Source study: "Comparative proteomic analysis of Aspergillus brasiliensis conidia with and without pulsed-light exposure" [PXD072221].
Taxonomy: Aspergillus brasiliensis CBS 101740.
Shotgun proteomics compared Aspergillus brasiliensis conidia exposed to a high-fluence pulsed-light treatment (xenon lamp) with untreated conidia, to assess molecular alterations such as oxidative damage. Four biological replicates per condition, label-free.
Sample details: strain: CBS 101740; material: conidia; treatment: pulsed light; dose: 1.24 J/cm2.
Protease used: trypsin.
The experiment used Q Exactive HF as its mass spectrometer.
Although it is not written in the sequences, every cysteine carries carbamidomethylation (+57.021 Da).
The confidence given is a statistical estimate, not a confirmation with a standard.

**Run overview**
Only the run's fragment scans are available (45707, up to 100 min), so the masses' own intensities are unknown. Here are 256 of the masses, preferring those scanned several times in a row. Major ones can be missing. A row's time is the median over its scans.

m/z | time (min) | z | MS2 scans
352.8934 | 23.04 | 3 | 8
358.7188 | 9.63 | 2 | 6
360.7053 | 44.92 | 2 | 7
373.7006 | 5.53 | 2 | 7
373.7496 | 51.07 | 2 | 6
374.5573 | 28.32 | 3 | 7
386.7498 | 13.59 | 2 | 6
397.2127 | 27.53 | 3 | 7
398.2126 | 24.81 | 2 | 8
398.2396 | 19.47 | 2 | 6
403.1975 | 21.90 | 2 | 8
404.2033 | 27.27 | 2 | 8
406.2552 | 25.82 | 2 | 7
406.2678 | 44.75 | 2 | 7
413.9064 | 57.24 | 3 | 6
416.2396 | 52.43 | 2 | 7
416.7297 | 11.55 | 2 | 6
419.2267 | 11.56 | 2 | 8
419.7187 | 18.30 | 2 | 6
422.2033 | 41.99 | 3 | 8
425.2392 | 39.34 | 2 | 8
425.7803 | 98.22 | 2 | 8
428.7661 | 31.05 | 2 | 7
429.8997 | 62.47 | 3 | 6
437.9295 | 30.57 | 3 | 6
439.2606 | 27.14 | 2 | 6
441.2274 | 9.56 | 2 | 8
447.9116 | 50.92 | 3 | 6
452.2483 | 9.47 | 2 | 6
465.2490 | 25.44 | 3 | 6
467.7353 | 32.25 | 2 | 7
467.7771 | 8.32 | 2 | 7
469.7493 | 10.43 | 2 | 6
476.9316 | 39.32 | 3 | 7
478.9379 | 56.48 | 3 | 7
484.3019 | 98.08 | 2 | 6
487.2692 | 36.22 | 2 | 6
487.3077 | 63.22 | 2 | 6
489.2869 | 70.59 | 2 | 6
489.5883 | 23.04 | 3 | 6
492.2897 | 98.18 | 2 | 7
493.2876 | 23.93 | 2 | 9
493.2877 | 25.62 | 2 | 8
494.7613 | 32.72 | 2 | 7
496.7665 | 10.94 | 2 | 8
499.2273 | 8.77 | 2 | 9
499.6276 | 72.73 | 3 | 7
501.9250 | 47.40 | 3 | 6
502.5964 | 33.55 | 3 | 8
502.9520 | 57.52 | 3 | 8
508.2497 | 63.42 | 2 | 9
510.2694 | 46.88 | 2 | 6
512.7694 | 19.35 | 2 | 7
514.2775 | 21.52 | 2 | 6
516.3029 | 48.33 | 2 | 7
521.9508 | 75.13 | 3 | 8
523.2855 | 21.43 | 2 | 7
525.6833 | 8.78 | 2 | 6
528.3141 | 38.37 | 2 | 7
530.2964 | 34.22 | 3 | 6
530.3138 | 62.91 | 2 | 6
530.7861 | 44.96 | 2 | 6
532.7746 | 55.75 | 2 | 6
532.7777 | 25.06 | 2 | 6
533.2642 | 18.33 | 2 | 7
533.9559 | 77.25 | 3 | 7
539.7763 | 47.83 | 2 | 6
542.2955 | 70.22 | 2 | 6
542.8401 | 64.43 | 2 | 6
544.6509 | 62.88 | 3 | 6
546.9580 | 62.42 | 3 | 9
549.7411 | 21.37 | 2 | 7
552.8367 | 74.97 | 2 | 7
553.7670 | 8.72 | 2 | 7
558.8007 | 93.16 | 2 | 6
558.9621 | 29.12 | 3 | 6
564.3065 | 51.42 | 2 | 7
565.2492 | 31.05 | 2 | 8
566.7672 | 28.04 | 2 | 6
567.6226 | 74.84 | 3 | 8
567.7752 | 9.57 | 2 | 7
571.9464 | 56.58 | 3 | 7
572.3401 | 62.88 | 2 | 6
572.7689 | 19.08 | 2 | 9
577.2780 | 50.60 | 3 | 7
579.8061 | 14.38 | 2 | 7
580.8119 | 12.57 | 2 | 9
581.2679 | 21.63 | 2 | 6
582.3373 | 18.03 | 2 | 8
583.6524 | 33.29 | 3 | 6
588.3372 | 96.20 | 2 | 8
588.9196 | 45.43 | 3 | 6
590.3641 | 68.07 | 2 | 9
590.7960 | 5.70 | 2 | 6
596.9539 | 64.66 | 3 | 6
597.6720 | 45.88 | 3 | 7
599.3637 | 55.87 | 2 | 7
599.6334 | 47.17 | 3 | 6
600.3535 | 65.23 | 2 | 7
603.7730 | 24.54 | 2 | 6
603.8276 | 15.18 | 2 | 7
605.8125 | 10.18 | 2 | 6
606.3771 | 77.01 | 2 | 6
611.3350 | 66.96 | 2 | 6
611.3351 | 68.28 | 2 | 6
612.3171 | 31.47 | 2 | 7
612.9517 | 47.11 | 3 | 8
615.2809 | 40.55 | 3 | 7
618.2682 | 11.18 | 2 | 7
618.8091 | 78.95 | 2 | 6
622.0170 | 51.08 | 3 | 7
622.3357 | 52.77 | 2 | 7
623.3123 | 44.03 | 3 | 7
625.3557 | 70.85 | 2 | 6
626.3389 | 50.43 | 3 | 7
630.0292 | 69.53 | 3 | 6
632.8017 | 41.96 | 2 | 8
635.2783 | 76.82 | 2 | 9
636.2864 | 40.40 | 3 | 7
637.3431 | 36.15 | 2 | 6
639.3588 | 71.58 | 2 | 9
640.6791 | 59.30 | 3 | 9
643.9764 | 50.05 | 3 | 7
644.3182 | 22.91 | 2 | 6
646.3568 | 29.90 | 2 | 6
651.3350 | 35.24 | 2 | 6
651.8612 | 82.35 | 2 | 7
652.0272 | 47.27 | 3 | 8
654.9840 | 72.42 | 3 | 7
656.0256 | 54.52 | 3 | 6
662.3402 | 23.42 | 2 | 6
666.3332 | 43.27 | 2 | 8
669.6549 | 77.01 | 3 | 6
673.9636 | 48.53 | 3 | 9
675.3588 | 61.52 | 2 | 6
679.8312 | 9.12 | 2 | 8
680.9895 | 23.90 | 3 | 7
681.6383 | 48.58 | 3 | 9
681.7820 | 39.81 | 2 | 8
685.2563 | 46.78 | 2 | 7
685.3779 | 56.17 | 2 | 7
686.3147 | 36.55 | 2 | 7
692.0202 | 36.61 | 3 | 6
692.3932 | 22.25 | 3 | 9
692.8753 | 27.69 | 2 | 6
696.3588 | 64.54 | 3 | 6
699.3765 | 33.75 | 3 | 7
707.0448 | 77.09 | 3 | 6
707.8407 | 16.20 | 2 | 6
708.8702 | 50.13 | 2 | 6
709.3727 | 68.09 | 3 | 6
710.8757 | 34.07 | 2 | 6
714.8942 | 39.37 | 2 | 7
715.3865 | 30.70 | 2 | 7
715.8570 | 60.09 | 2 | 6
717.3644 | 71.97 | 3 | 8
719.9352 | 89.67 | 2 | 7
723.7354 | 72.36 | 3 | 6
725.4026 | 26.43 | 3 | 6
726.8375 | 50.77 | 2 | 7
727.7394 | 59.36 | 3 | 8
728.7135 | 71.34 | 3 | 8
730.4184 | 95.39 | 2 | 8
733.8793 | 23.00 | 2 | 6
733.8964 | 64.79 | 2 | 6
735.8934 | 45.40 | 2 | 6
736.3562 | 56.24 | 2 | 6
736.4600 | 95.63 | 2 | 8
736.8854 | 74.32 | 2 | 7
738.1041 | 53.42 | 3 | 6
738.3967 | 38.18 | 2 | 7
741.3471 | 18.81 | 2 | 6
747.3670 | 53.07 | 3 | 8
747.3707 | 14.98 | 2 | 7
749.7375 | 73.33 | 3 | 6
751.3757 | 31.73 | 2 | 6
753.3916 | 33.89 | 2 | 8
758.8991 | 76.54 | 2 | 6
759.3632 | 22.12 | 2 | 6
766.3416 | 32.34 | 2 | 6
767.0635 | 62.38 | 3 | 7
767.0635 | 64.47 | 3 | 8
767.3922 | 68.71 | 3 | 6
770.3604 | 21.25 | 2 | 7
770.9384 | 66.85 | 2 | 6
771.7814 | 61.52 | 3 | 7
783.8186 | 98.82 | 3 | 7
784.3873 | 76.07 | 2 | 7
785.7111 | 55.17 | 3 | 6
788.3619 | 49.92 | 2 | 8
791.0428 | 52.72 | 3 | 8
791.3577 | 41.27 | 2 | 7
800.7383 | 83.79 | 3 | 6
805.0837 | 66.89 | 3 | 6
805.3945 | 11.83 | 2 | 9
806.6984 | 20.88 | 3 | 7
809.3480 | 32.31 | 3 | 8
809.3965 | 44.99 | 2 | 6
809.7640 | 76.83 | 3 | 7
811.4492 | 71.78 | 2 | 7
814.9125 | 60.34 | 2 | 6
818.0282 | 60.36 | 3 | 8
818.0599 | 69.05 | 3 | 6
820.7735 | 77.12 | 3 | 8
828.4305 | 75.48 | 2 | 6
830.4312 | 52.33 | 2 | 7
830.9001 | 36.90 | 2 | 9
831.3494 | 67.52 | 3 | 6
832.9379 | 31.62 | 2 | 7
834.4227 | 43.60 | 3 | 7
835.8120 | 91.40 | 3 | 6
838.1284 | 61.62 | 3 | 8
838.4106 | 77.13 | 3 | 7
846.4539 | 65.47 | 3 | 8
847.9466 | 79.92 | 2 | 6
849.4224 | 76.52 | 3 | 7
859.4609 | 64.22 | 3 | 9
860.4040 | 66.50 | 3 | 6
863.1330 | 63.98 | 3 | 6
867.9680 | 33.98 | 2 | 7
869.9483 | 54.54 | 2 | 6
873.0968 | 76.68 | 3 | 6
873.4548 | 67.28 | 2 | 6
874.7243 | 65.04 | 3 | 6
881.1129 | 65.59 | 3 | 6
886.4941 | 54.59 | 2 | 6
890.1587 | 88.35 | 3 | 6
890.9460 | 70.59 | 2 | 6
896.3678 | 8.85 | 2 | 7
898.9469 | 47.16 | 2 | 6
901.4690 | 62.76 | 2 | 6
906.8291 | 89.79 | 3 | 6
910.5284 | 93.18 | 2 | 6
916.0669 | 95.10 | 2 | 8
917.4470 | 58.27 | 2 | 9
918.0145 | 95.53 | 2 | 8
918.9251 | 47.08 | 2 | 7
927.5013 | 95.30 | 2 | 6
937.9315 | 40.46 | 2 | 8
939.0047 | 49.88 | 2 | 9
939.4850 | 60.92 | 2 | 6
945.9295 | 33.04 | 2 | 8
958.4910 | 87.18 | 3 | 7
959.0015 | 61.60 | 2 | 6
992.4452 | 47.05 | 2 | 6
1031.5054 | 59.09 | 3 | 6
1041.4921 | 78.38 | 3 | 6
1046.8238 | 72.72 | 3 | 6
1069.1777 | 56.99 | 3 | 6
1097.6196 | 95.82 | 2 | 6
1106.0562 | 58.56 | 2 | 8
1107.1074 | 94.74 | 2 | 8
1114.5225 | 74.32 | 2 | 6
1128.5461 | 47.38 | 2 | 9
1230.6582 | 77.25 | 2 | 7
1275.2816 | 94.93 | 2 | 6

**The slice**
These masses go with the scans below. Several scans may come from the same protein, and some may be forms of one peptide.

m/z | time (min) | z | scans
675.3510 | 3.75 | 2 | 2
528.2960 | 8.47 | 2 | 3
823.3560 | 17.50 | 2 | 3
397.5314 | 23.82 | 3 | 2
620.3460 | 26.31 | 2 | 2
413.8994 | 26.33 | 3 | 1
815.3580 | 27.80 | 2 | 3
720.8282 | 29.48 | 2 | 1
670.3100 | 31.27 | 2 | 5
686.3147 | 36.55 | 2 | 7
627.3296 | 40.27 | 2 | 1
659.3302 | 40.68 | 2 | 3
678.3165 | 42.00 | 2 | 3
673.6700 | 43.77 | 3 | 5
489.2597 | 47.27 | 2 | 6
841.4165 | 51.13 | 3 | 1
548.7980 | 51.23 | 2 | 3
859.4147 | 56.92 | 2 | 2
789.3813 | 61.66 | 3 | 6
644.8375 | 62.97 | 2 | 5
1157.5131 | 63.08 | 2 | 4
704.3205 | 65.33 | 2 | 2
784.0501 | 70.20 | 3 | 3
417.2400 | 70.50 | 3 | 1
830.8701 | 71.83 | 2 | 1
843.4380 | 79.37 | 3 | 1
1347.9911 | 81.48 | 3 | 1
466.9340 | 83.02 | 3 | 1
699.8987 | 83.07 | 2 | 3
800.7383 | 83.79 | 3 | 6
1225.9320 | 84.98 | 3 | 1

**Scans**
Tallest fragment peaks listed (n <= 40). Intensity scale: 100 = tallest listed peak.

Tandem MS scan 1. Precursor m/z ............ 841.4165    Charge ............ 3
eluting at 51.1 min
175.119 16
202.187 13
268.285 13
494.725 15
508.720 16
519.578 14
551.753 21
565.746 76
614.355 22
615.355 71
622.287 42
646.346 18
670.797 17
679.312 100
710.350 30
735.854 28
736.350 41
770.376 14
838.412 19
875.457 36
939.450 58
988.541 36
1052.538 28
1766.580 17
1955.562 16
Proposed peptide: RESLHDDYNLNIITQTTSM(ox)VR
Reliability: good, 90%
From: Nephrocystin 3-like N-terminal domain-containing protein (ASPBRDRAFT_162737, A0A1L9U5M6)
Peak annotations: 175.119 [y1], 710.350 [y6], 838.412 [y7], 939.450 [y8], 1052.538 [y9], 508.720 [b8²⁺], 565.746 [b9²⁺], 622.287 [b10²⁺], 679.312 [b11²⁺], 735.854 [b12²⁺], 875.457 [y8-CH4SO], 988.541 [y9-CH4SO], 670.797 [b11-NH3²⁺], 736.350 [b12²⁺ isotope]

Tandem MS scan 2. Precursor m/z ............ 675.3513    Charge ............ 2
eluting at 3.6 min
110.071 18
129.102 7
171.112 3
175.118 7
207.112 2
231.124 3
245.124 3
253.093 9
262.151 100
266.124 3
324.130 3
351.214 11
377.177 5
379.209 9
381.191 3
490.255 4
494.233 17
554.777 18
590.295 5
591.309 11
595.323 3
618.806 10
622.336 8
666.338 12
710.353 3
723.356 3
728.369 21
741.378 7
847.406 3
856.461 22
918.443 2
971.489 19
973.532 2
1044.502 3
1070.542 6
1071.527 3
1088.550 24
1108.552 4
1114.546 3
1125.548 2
Proposed peptide: LGAHDKHTLDSR
Reliability: firm, 99%
From: Nephrocystin 3-like N-terminal domain-containing protein (ASPBRDRAFT_162737, A0A1L9U5M6)
Peak annotations: 175.118 [y1], 262.151 [y2], 377.177 [y3], 490.255 [y4], 591.309 [y5], 728.369 [y6], 856.461 [y7], 971.489 [y8], 1108.552 [y9], 554.777 [y9²⁺], 590.295 [y10²⁺], 618.806 [y11²⁺], 171.112 [b2], 379.209 [b4], 494.233 [b5], 622.336 [b6], 1088.550 [b10], 245.124 [y2-NH3], 710.353 [y6-H2O], 741.378 [b7-H2O], 1070.542 [b10-H2O], 1071.527 [b10-NH3], 351.214 [a4], 666.338 [precursor-H2O²⁺], 253.093 [int HD], 266.124 [int GAH], 324.130 [int AHD], 110.071 [H immonium]

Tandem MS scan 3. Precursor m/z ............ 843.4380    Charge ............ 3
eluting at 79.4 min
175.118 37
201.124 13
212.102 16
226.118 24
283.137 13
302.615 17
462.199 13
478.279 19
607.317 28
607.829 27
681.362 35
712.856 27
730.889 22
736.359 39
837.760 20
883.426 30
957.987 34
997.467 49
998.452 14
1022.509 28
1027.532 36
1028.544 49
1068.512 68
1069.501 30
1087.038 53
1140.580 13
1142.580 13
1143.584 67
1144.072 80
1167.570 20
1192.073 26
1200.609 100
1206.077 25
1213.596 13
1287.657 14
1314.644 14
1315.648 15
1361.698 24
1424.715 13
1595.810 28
Proposed peptide: KNLEEYRPALFVANFEEVFGR
Reliability: firm, 99%
From: Nephrocystin 3-like N-terminal domain-containing protein (ASPBRDRAFT_162737, A0A1L9U5M6)
Peak annotations: 175.118 [y1], 478.279 [y4], 607.317 [y5], 736.359 [y6], 883.426 [y7], 997.467 [y8], 1068.512 [y9], 1167.570 [y10], 1314.644 [y11], 1595.810 [y14], 957.987 [y16²⁺], 1022.509 [y17²⁺], 1087.038 [y18²⁺], 1143.584 [y19²⁺], 1200.609 [y20²⁺], 607.829 [b10²⁺], 1361.698 [b11], 681.362 [b11²⁺], 730.889 [b12²⁺], 1192.073 [y20-NH3²⁺], 226.118 [b2-NH3], 1140.580 [b19-NH3²⁺], 837.760 [precursor-NH3³⁺], 462.199 [int ANFE], 1315.648 [y11 isotope]

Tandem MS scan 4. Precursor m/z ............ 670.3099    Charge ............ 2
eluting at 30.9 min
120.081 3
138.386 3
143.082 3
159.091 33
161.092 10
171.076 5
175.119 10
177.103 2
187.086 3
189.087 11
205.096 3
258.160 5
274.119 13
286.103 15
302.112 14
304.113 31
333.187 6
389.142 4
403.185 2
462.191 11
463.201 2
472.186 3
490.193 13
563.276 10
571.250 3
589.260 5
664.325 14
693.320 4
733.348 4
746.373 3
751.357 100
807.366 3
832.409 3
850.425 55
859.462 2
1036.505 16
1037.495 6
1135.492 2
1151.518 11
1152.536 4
Proposed peptide: TSDWVSTTEASR
Reliability: firm, 99%
From: Nephrocystin 3-like N-terminal domain-containing protein (ASPBRDRAFT_162737, A0A1L9U5M6)
Peak annotations: 175.119 [y1], 333.187 [y3], 563.276 [y5], 664.325 [y6], 751.357 [y7], 850.425 [y8], 1036.505 [y9], 189.087 [b2], 304.113 [b3], 490.193 [b4], 589.260 [b5], 733.348 [y7-H2O], 832.409 [y8-H2O], 171.076 [b2-H2O], 286.103 [b3-H2O], 472.186 [b4-H2O], 571.250 [b5-H2O], 161.092 [a2], 274.119 [int DW-CO], 302.112 [int DW], 389.142 [int SDW], 403.185 [int TTEA], 159.091 [W immonium]

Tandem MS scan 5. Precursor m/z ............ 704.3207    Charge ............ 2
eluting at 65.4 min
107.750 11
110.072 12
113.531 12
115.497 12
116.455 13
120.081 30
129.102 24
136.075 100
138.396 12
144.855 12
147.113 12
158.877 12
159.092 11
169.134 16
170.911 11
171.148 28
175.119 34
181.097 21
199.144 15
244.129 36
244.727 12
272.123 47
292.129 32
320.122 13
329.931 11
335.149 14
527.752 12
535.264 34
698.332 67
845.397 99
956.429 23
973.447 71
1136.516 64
Proposed peptide: DGVYQFYSLCR
Reliability: firm, 99%
From: Nephrocystin 3-like N-terminal domain-containing protein (ASPBRDRAFT_162737, A0A1L9U5M6)
Peak annotations: 175.119 [y1], 335.149 [y2], 535.264 [y4], 698.332 [y5], 845.397 [y6], 973.447 [y7], 1136.516 [y8], 272.123 [b3], 956.429 [y7-NH3], 244.129 [a3], 292.129 [int YQ], 120.081 [F immonium], 136.075 [Y immonium]

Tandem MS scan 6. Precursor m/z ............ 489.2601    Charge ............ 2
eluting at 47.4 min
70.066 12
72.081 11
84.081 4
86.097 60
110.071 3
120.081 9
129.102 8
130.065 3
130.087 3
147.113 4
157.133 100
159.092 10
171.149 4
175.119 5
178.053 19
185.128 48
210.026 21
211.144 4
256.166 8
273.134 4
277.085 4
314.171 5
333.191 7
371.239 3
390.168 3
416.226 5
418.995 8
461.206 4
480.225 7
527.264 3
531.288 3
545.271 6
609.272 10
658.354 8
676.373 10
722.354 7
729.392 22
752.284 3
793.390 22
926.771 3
Proposed peptide: ALALEM(ox)WK
Reliability: firm, 99%
From: Nephrocystin 3-like N-terminal domain-containing protein (ASPBRDRAFT_162737, A0A1L9U5M6)
Peak annotations: 147.113 [y1], 333.191 [y2], 480.225 [y3], 609.272 [y4], 722.354 [y5], 793.390 [y6], 185.128 [b2], 256.166 [b3], 129.102 [y1-H2O], 130.087 [y1-NH3], 416.226 [y3-CH4SO], 545.271 [y4-CH4SO], 658.354 [y5-CH4SO], 729.392 [y6-CH4SO], 157.133 [a2], 277.085 [int EM(ox)], 314.171 [int ALE], 390.168 [int LEM(ox)], 461.206 [int ALEM(ox)], 84.081 [K-NH3 immonium], 86.097 [L/I immonium], 159.092 [W immonium]

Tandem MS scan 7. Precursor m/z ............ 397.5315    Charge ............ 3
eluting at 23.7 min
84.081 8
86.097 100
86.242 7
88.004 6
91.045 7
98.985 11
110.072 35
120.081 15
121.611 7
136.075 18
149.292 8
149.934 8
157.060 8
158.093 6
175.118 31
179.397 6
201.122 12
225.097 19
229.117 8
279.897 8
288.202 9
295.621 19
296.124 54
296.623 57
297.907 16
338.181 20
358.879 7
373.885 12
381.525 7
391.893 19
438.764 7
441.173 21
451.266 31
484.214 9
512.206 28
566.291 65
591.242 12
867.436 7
Proposed peptide: HSSEAIDLYR
Reliability: firm, 99%
From: Nephrocystin 3-like N-terminal domain-containing protein (ASPBRDRAFT_162737, A0A1L9U5M6)
Peak annotations: 175.118 [y1], 338.181 [y2], 451.266 [y3], 566.291 [y4], 225.097 [b2], 441.173 [b4], 512.206 [b5], 158.093 [y1-NH3], 484.214 [a5], 201.122 [int ID-CO], 229.117 [int ID], 86.097 [L/I immonium], 110.072 [H immonium], 136.075 [Y immonium]

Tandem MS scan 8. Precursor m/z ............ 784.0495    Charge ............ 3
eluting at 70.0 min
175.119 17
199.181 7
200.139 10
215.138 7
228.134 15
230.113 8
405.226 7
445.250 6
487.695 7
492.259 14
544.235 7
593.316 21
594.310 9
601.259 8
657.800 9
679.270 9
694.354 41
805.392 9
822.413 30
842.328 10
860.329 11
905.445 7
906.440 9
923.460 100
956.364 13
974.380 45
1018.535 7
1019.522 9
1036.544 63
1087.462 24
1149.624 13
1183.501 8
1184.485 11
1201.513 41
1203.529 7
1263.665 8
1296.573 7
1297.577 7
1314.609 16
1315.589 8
Proposed peptide: ESLHDDYNLNIITQTTSMVR
Reliability: firm, 99%
From: Nephrocystin 3-like N-terminal domain-containing protein (ASPBRDRAFT_162737, A0A1L9U5M6)
Peak annotations: 175.119 [y1], 405.226 [y3], 492.259 [y4], 593.316 [y5], 694.354 [y6], 822.413 [y7], 923.460 [y8], 1036.544 [y9], 1149.624 [y10], 1263.665 [y11], 860.329 [b7], 974.380 [b8], 487.695 [b8²⁺], 1087.462 [b9], 544.235 [b9²⁺], 1201.513 [b10], 601.259 [b10²⁺], 1314.609 [b11], 657.800 [b11²⁺], 805.392 [y7-NH3], 905.445 [y8-H2O], 906.440 [y8-NH3], 1018.535 [y9-H2O], 1019.522 [y9-NH3], 679.270 [b6-H2O], 842.328 [b7-H2O], 956.364 [b8-H2O], 1183.501 [b10-H2O], 1184.485 [b10-NH3], 1296.573 [b11-H2O], 1297.577 [b11-NH3], 200.139 [int NL-CO], 215.138 [int IT], 228.134 [int NL], 230.113 [int TQ]

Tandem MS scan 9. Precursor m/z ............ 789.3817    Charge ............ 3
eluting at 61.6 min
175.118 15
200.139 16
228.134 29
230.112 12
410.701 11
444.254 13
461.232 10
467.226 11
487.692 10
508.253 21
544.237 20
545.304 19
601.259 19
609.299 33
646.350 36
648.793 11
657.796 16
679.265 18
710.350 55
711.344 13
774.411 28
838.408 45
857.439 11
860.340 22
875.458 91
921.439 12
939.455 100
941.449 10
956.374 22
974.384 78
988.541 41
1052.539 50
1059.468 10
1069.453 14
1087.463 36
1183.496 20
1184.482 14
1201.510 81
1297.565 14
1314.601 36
Against scan 8, the neutral mass is about 16.00 Da heavier. Recurring here: scan 8's b8²⁺, b9, b9²⁺, b10, b10²⁺, b11, b11²⁺ and y1. Moved by the same mass: scan 8's y4 to 508.253, y5 to 609.299, y6 to 710.350, y7 to 838.408, y8 to 939.455.
Proposed peptide: ESLHDDYNLNIITQTTSM(ox)VR
Reliability: firm, 99%
From: Nephrocystin 3-like N-terminal domain-containing protein (ASPBRDRAFT_162737, A0A1L9U5M6)
Peak annotations: 175.118 [y1], 508.253 [y4], 609.299 [y5], 710.350 [y6], 838.408 [y7], 939.455 [y8], 1052.539 [y9], 467.226 [b4], 860.340 [b7], 974.384 [b8], 487.692 [b8²⁺], 1087.463 [b9], 544.237 [b9²⁺], 1201.510 [b10], 601.259 [b10²⁺], 1314.601 [b11], 657.796 [b11²⁺], 444.254 [y4-CH4SO], 545.304 [y5-CH4SO], 646.350 [y6-CH4SO], 774.411 [y7-CH4SO], 410.701 [y7-H2O²⁺], 875.458 [y8-CH4SO], 921.439 [y8-H2O], 988.541 [y9-CH4SO], 941.449 [y16-H2O²⁺], 679.265 [b6-H2O], 956.374 [b8-H2O], 1069.453 [b9-H2O], 1183.496 [b10-H2O], 1184.482 [b10-NH3], 1297.565 [b11-NH3], 648.793 [b11-H2O²⁺], 1059.468 [a9], 200.139 [int NL-CO], 228.134 [int NL], 230.112 [int TQ]

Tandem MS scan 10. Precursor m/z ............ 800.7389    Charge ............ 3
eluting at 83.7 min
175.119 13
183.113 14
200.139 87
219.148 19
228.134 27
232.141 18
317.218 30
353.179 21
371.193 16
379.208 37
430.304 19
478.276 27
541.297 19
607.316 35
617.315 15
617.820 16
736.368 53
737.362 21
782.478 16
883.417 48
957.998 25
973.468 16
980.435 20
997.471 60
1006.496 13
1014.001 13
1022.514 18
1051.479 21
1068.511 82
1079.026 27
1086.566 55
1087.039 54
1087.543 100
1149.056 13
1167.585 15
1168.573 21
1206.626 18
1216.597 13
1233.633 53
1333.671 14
Against scan 3, this peptide measures about 128.10 Da lighter. Shared peaks include that scan's y6, y7, y8, y9, y10, y16²⁺, y17²⁺ and y18²⁺. Moved by the same mass, divided by the ion's charge: scan 3's b11²⁺ to 617.315 (b10²⁺ here).
Proposed peptide: NLEEYRPALFVANFEEVFGR
Reliability: firm, 99%
From: Nephrocystin 3-like N-terminal domain-containing protein (ASPBRDRAFT_162737, A0A1L9U5M6)
Peak annotations: 175.119 [y1], 232.141 [y2], 379.208 [y3], 478.276 [y4], 607.316 [y5], 736.368 [y6], 883.417 [y7], 997.471 [y8], 1068.511 [y9], 1167.585 [y10], 957.998 [y16²⁺], 1022.514 [y17²⁺], 1087.039 [y18²⁺], 228.134 [b2], 973.468 [b8], 1086.566 [b9], 1233.633 [b10], 617.315 [b10²⁺], 980.435 [y8-NH3], 1051.479 [y9-NH3], 1014.001 [y17-NH3²⁺], 1216.597 [b10-NH3], 200.139 [a2], 617.820 [b10²⁺ isotope], 1087.543 [y18²⁺ isotope]

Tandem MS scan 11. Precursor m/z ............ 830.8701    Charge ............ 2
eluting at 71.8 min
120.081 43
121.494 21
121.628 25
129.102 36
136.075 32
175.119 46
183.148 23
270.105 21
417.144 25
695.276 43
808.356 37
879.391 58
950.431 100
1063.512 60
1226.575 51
Proposed peptide: DATM(ox)YLAALCASSDR
Reliability: firm, 99%
From: Nephrocystin 3-like N-terminal domain-containing protein (ASPBRDRAFT_162737, A0A1L9U5M6)
Peak annotations: 175.119 [y1], 695.276 [y6], 808.356 [y7], 879.391 [y8], 950.431 [y9], 1063.512 [y10], 1226.575 [y11], 270.105 [b3-H2O], 417.144 [b4-H2O], 136.075 [Y immonium]

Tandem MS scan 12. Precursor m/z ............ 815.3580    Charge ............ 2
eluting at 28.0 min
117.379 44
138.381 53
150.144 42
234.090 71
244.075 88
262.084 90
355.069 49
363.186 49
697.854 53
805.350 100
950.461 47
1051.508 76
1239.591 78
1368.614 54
Proposed peptide: CTESTTANAMSLESK
Reliability: good, 90%
From: Nephrocystin 3-like N-terminal domain-containing protein (ASPBRDRAFT_162737, A0A1L9U5M6)
Peak annotations: 363.186 [y3], 950.461 [y9], 1051.508 [y10], 1239.591 [y12], 1368.614 [y13], 262.084 [b2], 244.075 [b2-H2O], 234.090 [a2]

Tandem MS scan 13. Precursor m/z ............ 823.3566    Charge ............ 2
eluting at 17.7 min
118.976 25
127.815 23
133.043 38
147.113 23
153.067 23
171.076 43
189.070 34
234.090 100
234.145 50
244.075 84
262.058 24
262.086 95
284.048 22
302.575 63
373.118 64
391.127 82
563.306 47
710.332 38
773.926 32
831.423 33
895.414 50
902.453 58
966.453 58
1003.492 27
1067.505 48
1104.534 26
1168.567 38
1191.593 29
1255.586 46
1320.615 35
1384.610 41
Relative to scan 12, this peptide measures about 16.00 Da heavier. Shared peaks include that scan's b2. Shifted by that mass: scan 12's y9 to 966.453, y10 to 1067.505, y12 to 1255.586, y13 to 1384.610.
Proposed peptide: CTESTTANAM(ox)SLESK
Reliability: firm, 99%
From: Nephrocystin 3-like N-terminal domain-containing protein (ASPBRDRAFT_162737, A0A1L9U5M6)
Peak annotations: 147.113 [y1], 234.145 [y2], 563.306 [y5], 710.332 [y6], 895.414 [y8], 966.453 [y9], 1067.505 [y10], 1168.567 [y11], 1255.586 [y12], 1384.610 [y13], 262.086 [b2], 391.127 [b3], 831.423 [y8-CH4SO], 902.453 [y9-CH4SO], 1191.593 [y12-CH4SO], 244.075 [b2-H2O], 373.118 [b3-H2O], 133.043 [a1], 234.090 [a2]

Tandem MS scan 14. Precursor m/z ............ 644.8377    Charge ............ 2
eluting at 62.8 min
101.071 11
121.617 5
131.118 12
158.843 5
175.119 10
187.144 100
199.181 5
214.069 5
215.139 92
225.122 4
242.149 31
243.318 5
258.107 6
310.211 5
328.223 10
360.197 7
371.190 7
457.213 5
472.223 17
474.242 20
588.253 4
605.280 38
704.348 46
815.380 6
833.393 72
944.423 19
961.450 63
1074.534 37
Proposed peptide: TLLQEVMNNAR
Reliability: firm, 99%
From: Nephrocystin 3-like N-terminal domain-containing protein (ASPBRDRAFT_162737, A0A1L9U5M6)
Peak annotations: 175.119 [y1], 360.197 [y3], 474.242 [y4], 605.280 [y5], 704.348 [y6], 833.393 [y7], 961.450 [y8], 1074.534 [y9], 215.139 [b2], 328.223 [b3], 457.213 [y4-NH3], 588.253 [y5-NH3], 815.380 [y7-H2O], 944.423 [y8-NH3], 472.223 [y8-H2O²⁺], 310.211 [b3-H2O], 187.144 [a2], 242.149 [int LQ], 258.107 [int QE], 371.190 [int LQE], 101.071 [Q immonium]

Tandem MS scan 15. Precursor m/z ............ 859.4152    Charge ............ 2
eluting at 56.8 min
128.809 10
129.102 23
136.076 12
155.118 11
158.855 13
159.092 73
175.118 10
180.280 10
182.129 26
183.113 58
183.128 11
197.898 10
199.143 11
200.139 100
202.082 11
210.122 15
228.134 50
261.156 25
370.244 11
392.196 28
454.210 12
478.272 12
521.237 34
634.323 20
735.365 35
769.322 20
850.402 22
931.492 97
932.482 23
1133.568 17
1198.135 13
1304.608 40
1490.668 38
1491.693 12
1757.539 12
Proposed peptide: QVWGNSDPVTLEMNK
Reliability: firm, 99%
From: Nephrocystin 3-like N-terminal domain-containing protein (ASPBRDRAFT_162737, A0A1L9U5M6)
Peak annotations: 261.156 [y2], 392.196 [y3], 521.237 [y4], 634.323 [y5], 735.365 [y6], 931.492 [y8], 1304.608 [y12], 228.134 [b2], 129.102 [y1-H2O], 210.122 [b2-H2O], 454.210 [b4-NH3], 769.322 [b7-H2O], 200.139 [a2], 850.402 [precursor-H2O²⁺], 202.082 [int NS], 159.092 [W immonium]

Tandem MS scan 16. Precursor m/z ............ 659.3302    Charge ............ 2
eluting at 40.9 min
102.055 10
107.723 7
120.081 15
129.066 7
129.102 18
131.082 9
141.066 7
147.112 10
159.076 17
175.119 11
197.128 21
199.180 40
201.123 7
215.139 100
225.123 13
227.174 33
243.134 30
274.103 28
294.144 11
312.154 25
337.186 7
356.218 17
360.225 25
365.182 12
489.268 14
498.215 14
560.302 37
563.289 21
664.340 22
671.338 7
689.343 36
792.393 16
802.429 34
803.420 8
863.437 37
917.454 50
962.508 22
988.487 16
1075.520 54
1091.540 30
Proposed peptide: ELSADLEAEGGVK
Reliability: firm, 99%
From: Nephrocystin 3-like N-terminal domain-containing protein (ASPBRDRAFT_162737, A0A1L9U5M6)
Peak annotations: 147.112 [y1], 360.225 [y4], 489.268 [y5], 560.302 [y6], 689.343 [y7], 802.429 [y8], 917.454 [y9], 988.487 [y10], 1075.520 [y11], 243.134 [b2], 129.102 [y1-H2O], 671.338 [y7-H2O], 225.123 [b2-H2O], 312.154 [b3-H2O], 498.215 [b5-H2O], 102.055 [a1], 215.139 [a2], 131.082 [int SA-CO], 141.066 [int SA-H2O], 159.076 [int SA], 201.123 [int LS], 274.103 [int SAD]
Probably mixed in: LLEVAQTPYQR (2+), giving 175.119 [y1], 227.174 [b2], 356.218 [b3], 563.289 [y4], 664.340 [y5], 792.393 [y6], 863.437 [y7], 962.508 [y8], 1091.540 [y9]

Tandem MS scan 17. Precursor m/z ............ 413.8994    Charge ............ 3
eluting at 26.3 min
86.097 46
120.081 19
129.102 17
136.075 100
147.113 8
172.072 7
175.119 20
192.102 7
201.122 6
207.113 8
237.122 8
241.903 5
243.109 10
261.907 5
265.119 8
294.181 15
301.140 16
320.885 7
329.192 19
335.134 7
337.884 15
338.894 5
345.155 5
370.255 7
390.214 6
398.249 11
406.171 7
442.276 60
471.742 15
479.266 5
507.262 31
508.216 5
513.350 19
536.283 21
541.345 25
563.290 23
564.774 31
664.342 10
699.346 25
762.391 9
Proposed peptide: RATIVYGNAFK
Reliability: firm, 99%
From: Nephrocystin 3-like N-terminal domain-containing protein (ASPBRDRAFT_162737, A0A1L9U5M6)
Peak annotations: 147.113 [y1], 294.181 [y2], 479.266 [y4], 536.283 [y5], 699.346 [y6], 329.192 [b3], 442.276 [b4], 541.345 [b5], 129.102 [y1-H2O], 513.350 [a5], 172.072 [int GN], 243.109 [int GNA], 335.134 [int YGN], 406.171 [int YGNA], 86.097 [L/I immonium], 120.081 [F immonium], 136.075 [Y immonium]

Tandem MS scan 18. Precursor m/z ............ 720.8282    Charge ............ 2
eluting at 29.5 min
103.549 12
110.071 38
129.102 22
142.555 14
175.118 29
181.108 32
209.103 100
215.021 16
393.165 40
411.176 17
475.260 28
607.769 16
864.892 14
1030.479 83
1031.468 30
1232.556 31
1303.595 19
Proposed peptide: HAW(ox)PDVEDAQTR
Reliability: tentative, 40%
From: Nephrocystin 3-like N-terminal domain-containing protein (ASPBRDRAFT_162737, A0A1L9U5M6), if the peptide is right
Peak annotations: 175.118 [y1], 475.260 [y4], 1030.479 [y9], 1232.556 [y10], 1303.595 [y11], 209.103 [b2], 411.176 [b3], 607.769 [y10-H2O²⁺], 393.165 [b3-H2O], 181.108 [a2], 110.071 [H immonium]

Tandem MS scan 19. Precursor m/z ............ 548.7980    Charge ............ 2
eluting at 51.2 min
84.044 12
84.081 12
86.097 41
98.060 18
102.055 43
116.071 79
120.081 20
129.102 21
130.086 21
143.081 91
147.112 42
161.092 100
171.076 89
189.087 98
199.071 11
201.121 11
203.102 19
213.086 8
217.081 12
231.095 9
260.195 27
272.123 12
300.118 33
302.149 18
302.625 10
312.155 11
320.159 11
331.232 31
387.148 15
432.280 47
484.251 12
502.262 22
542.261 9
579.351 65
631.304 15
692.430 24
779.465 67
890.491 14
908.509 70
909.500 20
Proposed peptide: STESIFTAIK
Reliability: firm, 99%
From: Nephrocystin 3-like N-terminal domain-containing protein (ASPBRDRAFT_162737, A0A1L9U5M6)
Peak annotations: 147.112 [y1], 260.195 [y2], 331.232 [y3], 432.280 [y4], 579.351 [y5], 692.430 [y6], 779.465 [y7], 908.509 [y8], 189.087 [b2], 129.102 [y1-H2O], 130.086 [y1-NH3], 890.491 [y8-H2O], 171.076 [b2-H2O], 300.118 [b3-H2O], 387.148 [b4-H2O], 161.092 [a2], 199.071 [int ES-H2O], 201.121 [int SI], 203.102 [int TE-CO], 213.086 [int TE-H2O], 217.081 [int ES], 231.095 [int TE], 302.149 [int FTA-H2O], 320.159 [int FTA], 84.044 [E-H2O immonium], 84.081 [K-NH3 immonium], 86.097 [L/I immonium], 102.055 [E immonium], 120.081 [F immonium]

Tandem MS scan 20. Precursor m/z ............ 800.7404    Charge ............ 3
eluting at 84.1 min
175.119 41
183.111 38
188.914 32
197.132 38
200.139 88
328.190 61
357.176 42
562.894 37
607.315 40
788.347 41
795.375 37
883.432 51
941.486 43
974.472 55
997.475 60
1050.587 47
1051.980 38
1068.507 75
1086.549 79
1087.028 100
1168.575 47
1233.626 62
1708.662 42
The same precursor as scan 10 and at about the same time. Recurring here: scan 10's b9, b10, y1, y5, y7, y8, y9 and y18²⁺.
Proposed peptide: NLEEYRPALFVANFEEVFGR
Reliability: good, 90%
From: Nephrocystin 3-like N-terminal domain-containing protein (ASPBRDRAFT_162737, A0A1L9U5M6)
Peak annotations: 175.119 [y1], 607.315 [y5], 883.432 [y7], 997.475 [y8], 1068.507 [y9], 1087.028 [y18²⁺], 357.176 [b3], 1086.549 [b9], 1233.626 [b10], 788.347 [b6-NH3], 200.139 [a2]

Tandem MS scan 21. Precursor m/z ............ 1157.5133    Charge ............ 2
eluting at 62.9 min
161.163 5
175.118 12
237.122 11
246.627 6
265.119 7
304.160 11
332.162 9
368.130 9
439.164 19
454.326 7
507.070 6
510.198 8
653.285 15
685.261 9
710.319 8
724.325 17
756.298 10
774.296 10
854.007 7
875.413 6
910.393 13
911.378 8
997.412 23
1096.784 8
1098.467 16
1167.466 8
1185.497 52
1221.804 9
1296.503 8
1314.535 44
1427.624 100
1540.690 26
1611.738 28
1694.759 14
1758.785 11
Proposed peptide: TYAGYM(ox)AILESTSGEAGYEER
Reliability: firm, 99%
From: Nephrocystin 3-like N-terminal domain-containing protein (ASPBRDRAFT_162737, A0A1L9U5M6)
Peak annotations: 175.118 [y1], 304.160 [y2], 653.285 [y5], 724.325 [y6], 910.393 [y8], 997.412 [y9], 1098.467 [y10], 1185.497 [y11], 1314.535 [y12], 1427.624 [y13], 1540.690 [y14], 1611.738 [y15], 1758.785 [y16], 265.119 [b2], 685.261 [b6-H2O], 756.298 [b7-H2O], 237.122 [a2], 332.162 [int M(ox)AI], 439.164 [int AGYM(ox)]

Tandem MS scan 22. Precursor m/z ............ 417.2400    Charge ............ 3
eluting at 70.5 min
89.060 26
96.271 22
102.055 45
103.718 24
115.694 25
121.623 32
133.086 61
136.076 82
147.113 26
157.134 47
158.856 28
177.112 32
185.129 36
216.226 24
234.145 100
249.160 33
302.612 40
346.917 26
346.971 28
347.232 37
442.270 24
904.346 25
Proposed peptide: ALYLEELALSK
Reliability: good, 90%
From: Nephrocystin 3-like N-terminal domain-containing protein (ASPBRDRAFT_162737, A0A1L9U5M6)
Peak annotations: 147.113 [y1], 234.145 [y2], 347.232 [y3], 185.129 [b2], 157.134 [a2], 102.055 [E immonium], 136.076 [Y immonium]

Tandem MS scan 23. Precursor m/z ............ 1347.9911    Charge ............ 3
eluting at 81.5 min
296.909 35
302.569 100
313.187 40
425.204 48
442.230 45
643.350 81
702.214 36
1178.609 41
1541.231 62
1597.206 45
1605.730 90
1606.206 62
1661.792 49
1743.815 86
Proposed peptide: QLAEIYLECGYN(deam)TEGWALIDSLHQQVIHDTPAAQR via the M+1 peak
Reliability: tentative, 50%
Also possible: QLAEIYLECGYNTEGWALIDSLHQQVIHDTPAAQR via the M+2 peak (speculative, 5%)
Either deamidation, or the instrument picked a heavier isotope.
From: Nephrocystin 3-like N-terminal domain-containing protein (ASPBRDRAFT_162737, A0A1L9U5M6), if the peptide is right
Peak annotations for the leading candidate: 643.350 [y6], 1178.609 [y21²⁺], 1541.231 [y27²⁺], 1605.730 [y28²⁺], 1743.815 [y30²⁺], 313.187 [b3], 442.230 [b4], 425.204 [b4-NH3]

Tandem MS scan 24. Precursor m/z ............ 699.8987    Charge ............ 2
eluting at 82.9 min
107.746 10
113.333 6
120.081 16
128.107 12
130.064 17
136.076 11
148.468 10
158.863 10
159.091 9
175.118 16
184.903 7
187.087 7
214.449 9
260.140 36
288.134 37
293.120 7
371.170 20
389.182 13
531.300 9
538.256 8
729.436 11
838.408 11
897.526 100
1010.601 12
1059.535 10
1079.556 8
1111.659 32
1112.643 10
Proposed peptide: TWTLPAVVWIGR
Reliability: firm, 99%
From: Nephrocystin 3-like N-terminal domain-containing protein (ASPBRDRAFT_162737, A0A1L9U5M6)
Peak annotations: 175.118 [y1], 531.300 [y4], 729.436 [y6], 897.526 [y8], 1010.601 [y9], 1111.659 [y10], 288.134 [b2], 389.182 [b3], 371.170 [b3-H2O], 260.140 [a2], 159.091 [W immonium]

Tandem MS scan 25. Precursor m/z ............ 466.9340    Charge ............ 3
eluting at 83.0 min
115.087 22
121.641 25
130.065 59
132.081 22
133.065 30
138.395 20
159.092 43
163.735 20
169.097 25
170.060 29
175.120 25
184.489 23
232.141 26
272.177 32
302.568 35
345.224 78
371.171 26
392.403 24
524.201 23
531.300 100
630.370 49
Proposed peptide: TWTLPAVVWIGR
Reliability: good, 90%
From: Nephrocystin 3-like N-terminal domain-containing protein (ASPBRDRAFT_162737, A0A1L9U5M6)
Peak annotations: 175.120 [y1], 232.141 [y2], 345.224 [y3], 531.300 [y4], 630.370 [y5], 371.171 [b3-H2O], 169.097 [int PA], 159.092 [W immonium]

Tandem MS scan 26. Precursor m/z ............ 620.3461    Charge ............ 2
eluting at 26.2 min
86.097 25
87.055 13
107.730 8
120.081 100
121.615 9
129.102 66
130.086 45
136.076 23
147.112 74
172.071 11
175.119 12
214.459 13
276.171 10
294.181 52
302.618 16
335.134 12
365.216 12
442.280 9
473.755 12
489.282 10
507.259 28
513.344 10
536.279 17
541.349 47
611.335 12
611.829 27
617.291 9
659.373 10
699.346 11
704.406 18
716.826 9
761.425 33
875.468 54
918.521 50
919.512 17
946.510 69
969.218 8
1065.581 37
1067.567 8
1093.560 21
The same neutral mass as scan 17, in a different charge state and at about the same time. The peaks in common include that scan's b4, b5, y1, y2, y5 and y6.
Proposed peptide: RATIVYGNAFK
Reliability: firm, 99%
From: Nephrocystin 3-like N-terminal domain-containing protein (ASPBRDRAFT_162737, A0A1L9U5M6)
Peak annotations: 147.112 [y1], 294.181 [y2], 365.216 [y3], 536.279 [y5], 699.346 [y6], 442.280 [b4], 541.349 [b5], 704.406 [b6], 761.425 [b7], 875.468 [b8], 946.510 [b9], 473.755 [b9²⁺], 1093.560 [b10], 129.102 [y1-H2O], 130.086 [y1-NH3], 276.171 [y2-H2O], 1065.581 [y10-H2O], 611.335 [precursor-H2O²⁺], 611.829 [precursor-NH3²⁺], 172.071 [int GN], 335.134 [int YGN], 86.097 [L/I immonium], 87.055 [N immonium], 120.081 [F immonium], 136.076 [Y immonium]

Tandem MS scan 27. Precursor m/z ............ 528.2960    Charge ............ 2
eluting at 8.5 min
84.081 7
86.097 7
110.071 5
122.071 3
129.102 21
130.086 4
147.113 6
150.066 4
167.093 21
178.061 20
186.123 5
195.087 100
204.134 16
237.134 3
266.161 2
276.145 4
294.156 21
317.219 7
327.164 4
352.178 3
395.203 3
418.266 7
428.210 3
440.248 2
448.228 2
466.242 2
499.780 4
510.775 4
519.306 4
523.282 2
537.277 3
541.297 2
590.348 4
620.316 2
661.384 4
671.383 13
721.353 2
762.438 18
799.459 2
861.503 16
Proposed peptide: GHVTAATTLGK
Reliability: firm, 99%
From: Nephrocystin 3-like N-terminal domain-containing protein (ASPBRDRAFT_162737, A0A1L9U5M6)
Peak annotations: 147.113 [y1], 204.134 [y2], 317.219 [y3], 418.266 [y4], 590.348 [y6], 661.384 [y7], 762.438 [y8], 861.503 [y9], 499.780 [y10²⁺], 195.087 [b2], 294.156 [b3], 395.203 [b4], 466.242 [b5], 537.277 [b6], 129.102 [y1-H2O], 130.086 [y1-NH3], 186.123 [y2-H2O], 276.145 [b3-H2O], 448.228 [b5-H2O], 620.316 [b7-H2O], 721.353 [b8-H2O], 167.093 [a2], 266.161 [a3], 237.134 [int HV], 84.081 [K-NH3 immonium], 86.097 [L/I immonium], 110.071 [H immonium]

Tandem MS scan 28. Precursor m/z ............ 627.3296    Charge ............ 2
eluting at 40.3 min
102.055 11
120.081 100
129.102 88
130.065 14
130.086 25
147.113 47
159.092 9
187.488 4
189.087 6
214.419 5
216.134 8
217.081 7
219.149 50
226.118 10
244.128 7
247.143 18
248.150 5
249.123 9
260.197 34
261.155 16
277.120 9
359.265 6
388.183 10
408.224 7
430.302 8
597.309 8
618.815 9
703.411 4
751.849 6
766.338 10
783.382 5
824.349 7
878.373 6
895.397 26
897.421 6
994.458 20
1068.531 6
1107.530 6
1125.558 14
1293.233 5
Proposed peptide: KGSDYSWAVLK
Reliability: firm, 99%
From: Nephrocystin 3-like N-terminal domain-containing protein (ASPBRDRAFT_162737, A0A1L9U5M6)
Peak annotations: 147.113 [y1], 260.197 [y2], 359.265 [y3], 430.302 [y4], 703.411 [y6], 1068.531 [y9], 1125.558 [y10], 388.183 [b4], 824.349 [b7], 895.397 [b8], 994.458 [b9], 1107.530 [b10], 129.102 [y1-H2O], 130.086 [y1-NH3], 878.373 [b8-NH3], 618.815 [precursor-NH3²⁺], 159.092 [W immonium]

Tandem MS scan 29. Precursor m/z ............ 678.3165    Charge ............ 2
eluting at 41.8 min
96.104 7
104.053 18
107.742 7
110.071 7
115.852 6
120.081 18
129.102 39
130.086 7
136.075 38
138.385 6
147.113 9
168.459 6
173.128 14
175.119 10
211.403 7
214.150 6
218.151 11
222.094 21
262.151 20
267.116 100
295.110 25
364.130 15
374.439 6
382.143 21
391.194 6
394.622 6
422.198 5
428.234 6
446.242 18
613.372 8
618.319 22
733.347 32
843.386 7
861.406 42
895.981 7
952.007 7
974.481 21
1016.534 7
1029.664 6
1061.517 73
Proposed peptide: MYSLQDNIESR
Reliability: firm, 99%
From: Nephrocystin 3-like N-terminal domain-containing protein (ASPBRDRAFT_162737, A0A1L9U5M6)
Peak annotations: 175.119 [y1], 262.151 [y2], 391.194 [y3], 618.319 [y5], 733.347 [y6], 861.406 [y7], 974.481 [y8], 1061.517 [y9], 295.110 [b2], 382.143 [b3], 843.386 [y7-H2O], 422.198 [y7-H2O²⁺], 364.130 [b3-H2O], 267.116 [a2], 104.053 [M immonium], 136.075 [Y immonium]

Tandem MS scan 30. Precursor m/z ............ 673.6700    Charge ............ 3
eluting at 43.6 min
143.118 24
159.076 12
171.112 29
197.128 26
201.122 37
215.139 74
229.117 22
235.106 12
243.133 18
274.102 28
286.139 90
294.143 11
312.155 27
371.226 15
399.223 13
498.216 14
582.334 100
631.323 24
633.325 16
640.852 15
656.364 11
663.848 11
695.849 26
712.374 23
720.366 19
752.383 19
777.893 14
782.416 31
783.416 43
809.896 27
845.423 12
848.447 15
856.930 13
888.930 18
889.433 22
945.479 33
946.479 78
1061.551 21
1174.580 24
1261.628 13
Compared with scan 16, the neutral mass is about 701.34 Da heavier. Recurring here: that scan's b2. Shifted by that mass: that scan's y1 to 848.447 (y7 here), y4 to 1061.551 (y10 here), y6 to 1261.628 (y12 here).
Proposed peptide: ELSADLEAEGGVKSPEM(ox)LK
Reliability: firm, 99%
From: Nephrocystin 3-like N-terminal domain-containing protein (ASPBRDRAFT_162737, A0A1L9U5M6)
Peak annotations: 633.325 [y5], 720.366 [y6], 848.447 [y7], 1061.551 [y10], 1261.628 [y12], 631.323 [y12²⁺], 695.849 [y13²⁺], 752.383 [y14²⁺], 809.896 [y15²⁺], 845.423 [y16²⁺], 888.930 [y17²⁺], 945.479 [y18²⁺], 243.133 [b2], 663.848 [y13-CH4SO²⁺], 856.930 [y17-CH4SO²⁺], 312.155 [b3-H2O], 498.216 [b5-H2O], 215.139 [a2], 274.102 [int SAD], 889.433 [y17²⁺ isotope]

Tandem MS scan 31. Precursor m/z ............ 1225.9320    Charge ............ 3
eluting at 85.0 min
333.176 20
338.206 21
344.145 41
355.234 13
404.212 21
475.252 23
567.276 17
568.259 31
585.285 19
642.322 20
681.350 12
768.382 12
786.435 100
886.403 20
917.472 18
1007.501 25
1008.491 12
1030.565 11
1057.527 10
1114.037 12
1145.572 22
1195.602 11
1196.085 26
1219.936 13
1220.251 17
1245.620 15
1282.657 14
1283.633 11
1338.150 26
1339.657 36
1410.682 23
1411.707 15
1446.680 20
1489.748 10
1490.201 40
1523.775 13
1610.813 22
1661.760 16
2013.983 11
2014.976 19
Proposed peptide: QILDDLSSEGEVYNVFQQSLAGHDLMPTLAAGEK
Reliability: firm, 99%
From: Nephrocystin 3-like N-terminal domain-containing protein (ASPBRDRAFT_162737, A0A1L9U5M6)
Peak annotations: 333.176 [y3], 404.212 [y4], 475.252 [y5], 786.435 [y8], 917.472 [y9], 1030.565 [y10], 1145.572 [y11], 1282.657 [y12], 1339.657 [y13], 1410.682 [y14], 1523.775 [y15], 1610.813 [y16], 2013.983 [y19], 1007.501 [y19²⁺], 1195.602 [y22²⁺], 1338.150 [y25²⁺], 355.234 [b3], 585.285 [b5], 338.206 [b3-NH3], 567.276 [b5-H2O], 568.259 [b5-NH3], 681.350 [b6-NH3], 768.382 [b7-NH3], 1219.936 [precursor-H2O³⁺], 1220.251 [precursor-NH3³⁺], 344.145 [int LDD], 2014.976 [y19 isotope]

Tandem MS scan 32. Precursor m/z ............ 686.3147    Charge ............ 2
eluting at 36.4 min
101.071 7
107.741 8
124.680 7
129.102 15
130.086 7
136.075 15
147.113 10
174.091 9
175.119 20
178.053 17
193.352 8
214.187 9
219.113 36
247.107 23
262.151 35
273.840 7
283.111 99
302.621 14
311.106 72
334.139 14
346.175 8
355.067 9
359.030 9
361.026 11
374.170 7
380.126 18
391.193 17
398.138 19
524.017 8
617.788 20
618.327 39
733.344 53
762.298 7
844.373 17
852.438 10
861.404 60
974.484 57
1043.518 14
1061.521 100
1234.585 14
Against scan 29, the neutral mass is about 16.00 Da heavier. The peaks in common include scan 29's y1, y2, y3, y6, y7, y8 and y9. Moved by the same mass: that scan's b2 to 311.106, b3 to 398.138.
Proposed peptide: M(ox)YSLQDNIESR
Reliability: firm, 99%
From: Nephrocystin 3-like N-terminal domain-containing protein (ASPBRDRAFT_162737, A0A1L9U5M6)
Peak annotations: 175.119 [y1], 262.151 [y2], 391.193 [y3], 733.344 [y6], 861.404 [y7], 974.484 [y8], 1061.521 [y9], 311.106 [b2], 398.138 [b3], 374.170 [y3-NH3], 844.373 [y7-NH3], 1043.518 [y9-H2O], 247.107 [b2-CH4SO], 334.139 [b3-CH4SO], 380.126 [b3-H2O], 283.111 [a2], 101.071 [Q immonium], 136.075 [Y immonium]

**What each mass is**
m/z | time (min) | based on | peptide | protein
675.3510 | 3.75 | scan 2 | LGAHDKHTLDSR | Nephrocystin 3-like N-terminal domain-containing protein (A0A1L9U5M6)
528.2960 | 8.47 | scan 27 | GHVTAATTLGK | Nephrocystin 3-like N-terminal domain-containing protein (A0A1L9U5M6)
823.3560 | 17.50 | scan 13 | CTESTTANAM(ox)SLESK | Nephrocystin 3-like N-terminal domain-containing protein (A0A1L9U5M6)
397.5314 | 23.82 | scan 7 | HSSEAIDLYR | Nephrocystin 3-like N-terminal domain-containing protein (A0A1L9U5M6)
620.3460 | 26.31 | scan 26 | RATIVYGNAFK | Nephrocystin 3-like N-terminal domain-containing protein (A0A1L9U5M6)
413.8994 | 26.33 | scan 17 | RATIVYGNAFK | Nephrocystin 3-like N-terminal domain-containing protein (A0A1L9U5M6)
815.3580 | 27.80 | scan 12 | CTESTTANAMSLESK | Nephrocystin 3-like N-terminal domain-containing protein (A0A1L9U5M6)
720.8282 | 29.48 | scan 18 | HAW(ox)PDVEDAQTR (only a guess) | Nephrocystin 3-like N-terminal domain-containing protein (A0A1L9U5M6), if the peptide is right
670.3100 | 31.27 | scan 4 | TSDWVSTTEASR | Nephrocystin 3-like N-terminal domain-containing protein (A0A1L9U5M6)
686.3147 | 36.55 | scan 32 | M(ox)YSLQDNIESR | Nephrocystin 3-like N-terminal domain-containing protein (A0A1L9U5M6)
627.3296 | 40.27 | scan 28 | KGSDYSWAVLK | Nephrocystin 3-like N-terminal domain-containing protein (A0A1L9U5M6)
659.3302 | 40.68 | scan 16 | ELSADLEAEGGVK | Nephrocystin 3-like N-terminal domain-containing protein (A0A1L9U5M6)
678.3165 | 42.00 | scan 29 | MYSLQDNIESR | Nephrocystin 3-like N-terminal domain-containing protein (A0A1L9U5M6)
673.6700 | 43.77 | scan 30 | ELSADLEAEGGVKSPEM(ox)LK | Nephrocystin 3-like N-terminal domain-containing protein (A0A1L9U5M6)
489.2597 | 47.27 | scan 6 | ALALEM(ox)WK | Nephrocystin 3-like N-terminal domain-containing protein (A0A1L9U5M6)
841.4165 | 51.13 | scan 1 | RESLHDDYNLNIITQTTSM(ox)VR | Nephrocystin 3-like N-terminal domain-containing protein (A0A1L9U5M6)
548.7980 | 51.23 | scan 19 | STESIFTAIK | Nephrocystin 3-like N-terminal domain-containing protein (A0A1L9U5M6)
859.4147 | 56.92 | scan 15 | QVWGNSDPVTLEMNK | Nephrocystin 3-like N-terminal domain-containing protein (A0A1L9U5M6)
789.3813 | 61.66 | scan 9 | ESLHDDYNLNIITQTTSM(ox)VR | Nephrocystin 3-like N-terminal domain-containing protein (A0A1L9U5M6)
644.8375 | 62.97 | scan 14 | TLLQEVMNNAR | Nephrocystin 3-like N-terminal domain-containing protein (A0A1L9U5M6)
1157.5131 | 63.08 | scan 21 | TYAGYM(ox)AILESTSGEAGYEER | Nephrocystin 3-like N-terminal domain-containing protein (A0A1L9U5M6)
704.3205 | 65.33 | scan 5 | DGVYQFYSLCR | Nephrocystin 3-like N-terminal domain-containing protein (A0A1L9U5M6)
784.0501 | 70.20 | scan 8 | ESLHDDYNLNIITQTTSMVR | Nephrocystin 3-like N-terminal domain-containing protein (A0A1L9U5M6)
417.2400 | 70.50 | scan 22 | ALYLEELALSK | Nephrocystin 3-like N-terminal domain-containing protein (A0A1L9U5M6)
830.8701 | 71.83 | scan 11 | DATM(ox)YLAALCASSDR | Nephrocystin 3-like N-terminal domain-containing protein (A0A1L9U5M6)
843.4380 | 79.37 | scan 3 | KNLEEYRPALFVANFEEVFGR | Nephrocystin 3-like N-terminal domain-containing protein (A0A1L9U5M6)
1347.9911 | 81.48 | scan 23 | QLAEIYLECGYN(deam)TEGWALIDSLHQQVIHDTPAAQR via the M+1 peak (uncertain) | Nephrocystin 3-like N-terminal domain-containing protein (A0A1L9U5M6), if the peptide is right
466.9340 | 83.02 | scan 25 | TWTLPAVVWIGR | Nephrocystin 3-like N-terminal domain-containing protein (A0A1L9U5M6)
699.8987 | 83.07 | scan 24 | TWTLPAVVWIGR | Nephrocystin 3-like N-terminal domain-containing protein (A0A1L9U5M6)
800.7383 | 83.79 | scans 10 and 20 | NLEEYRPALFVANFEEVFGR | Nephrocystin 3-like N-terminal domain-containing protein (A0A1L9U5M6)
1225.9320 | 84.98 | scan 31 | QILDDLSSEGEVYNVFQQSLAGHDLMPTLAAGEK | Nephrocystin 3-like N-terminal domain-containing protein (A0A1L9U5M6)

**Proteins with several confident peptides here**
- Scans 1, 2, 3, 4, 5, 6, 7, 8, 9, 10, 11, 12, 13, 14, 15, 16, 17, 19, 20, 21, 22, 24, 25, 26, 27, 28, 29, 30, 31 and 32: 24 peptides of Nephrocystin 3-like N-terminal domain-containing protein (ASPBRDRAFT_162737, A0A1L9U5M6). These scans cover residues 988-1006, 1026-1033, 1121-1131, 1173-1183, 1231-1242, 1331-1351, 1375-1399, 1404-1415, 1448-1458, 1478-1488, 1553-1573, 1579-1612, 1651-1682, 1712-1721, 1734-1759, 1805-1816, 1826-1836 and 1844-1858 of its 2001 residues. Scans 18 and 23 may belong here too.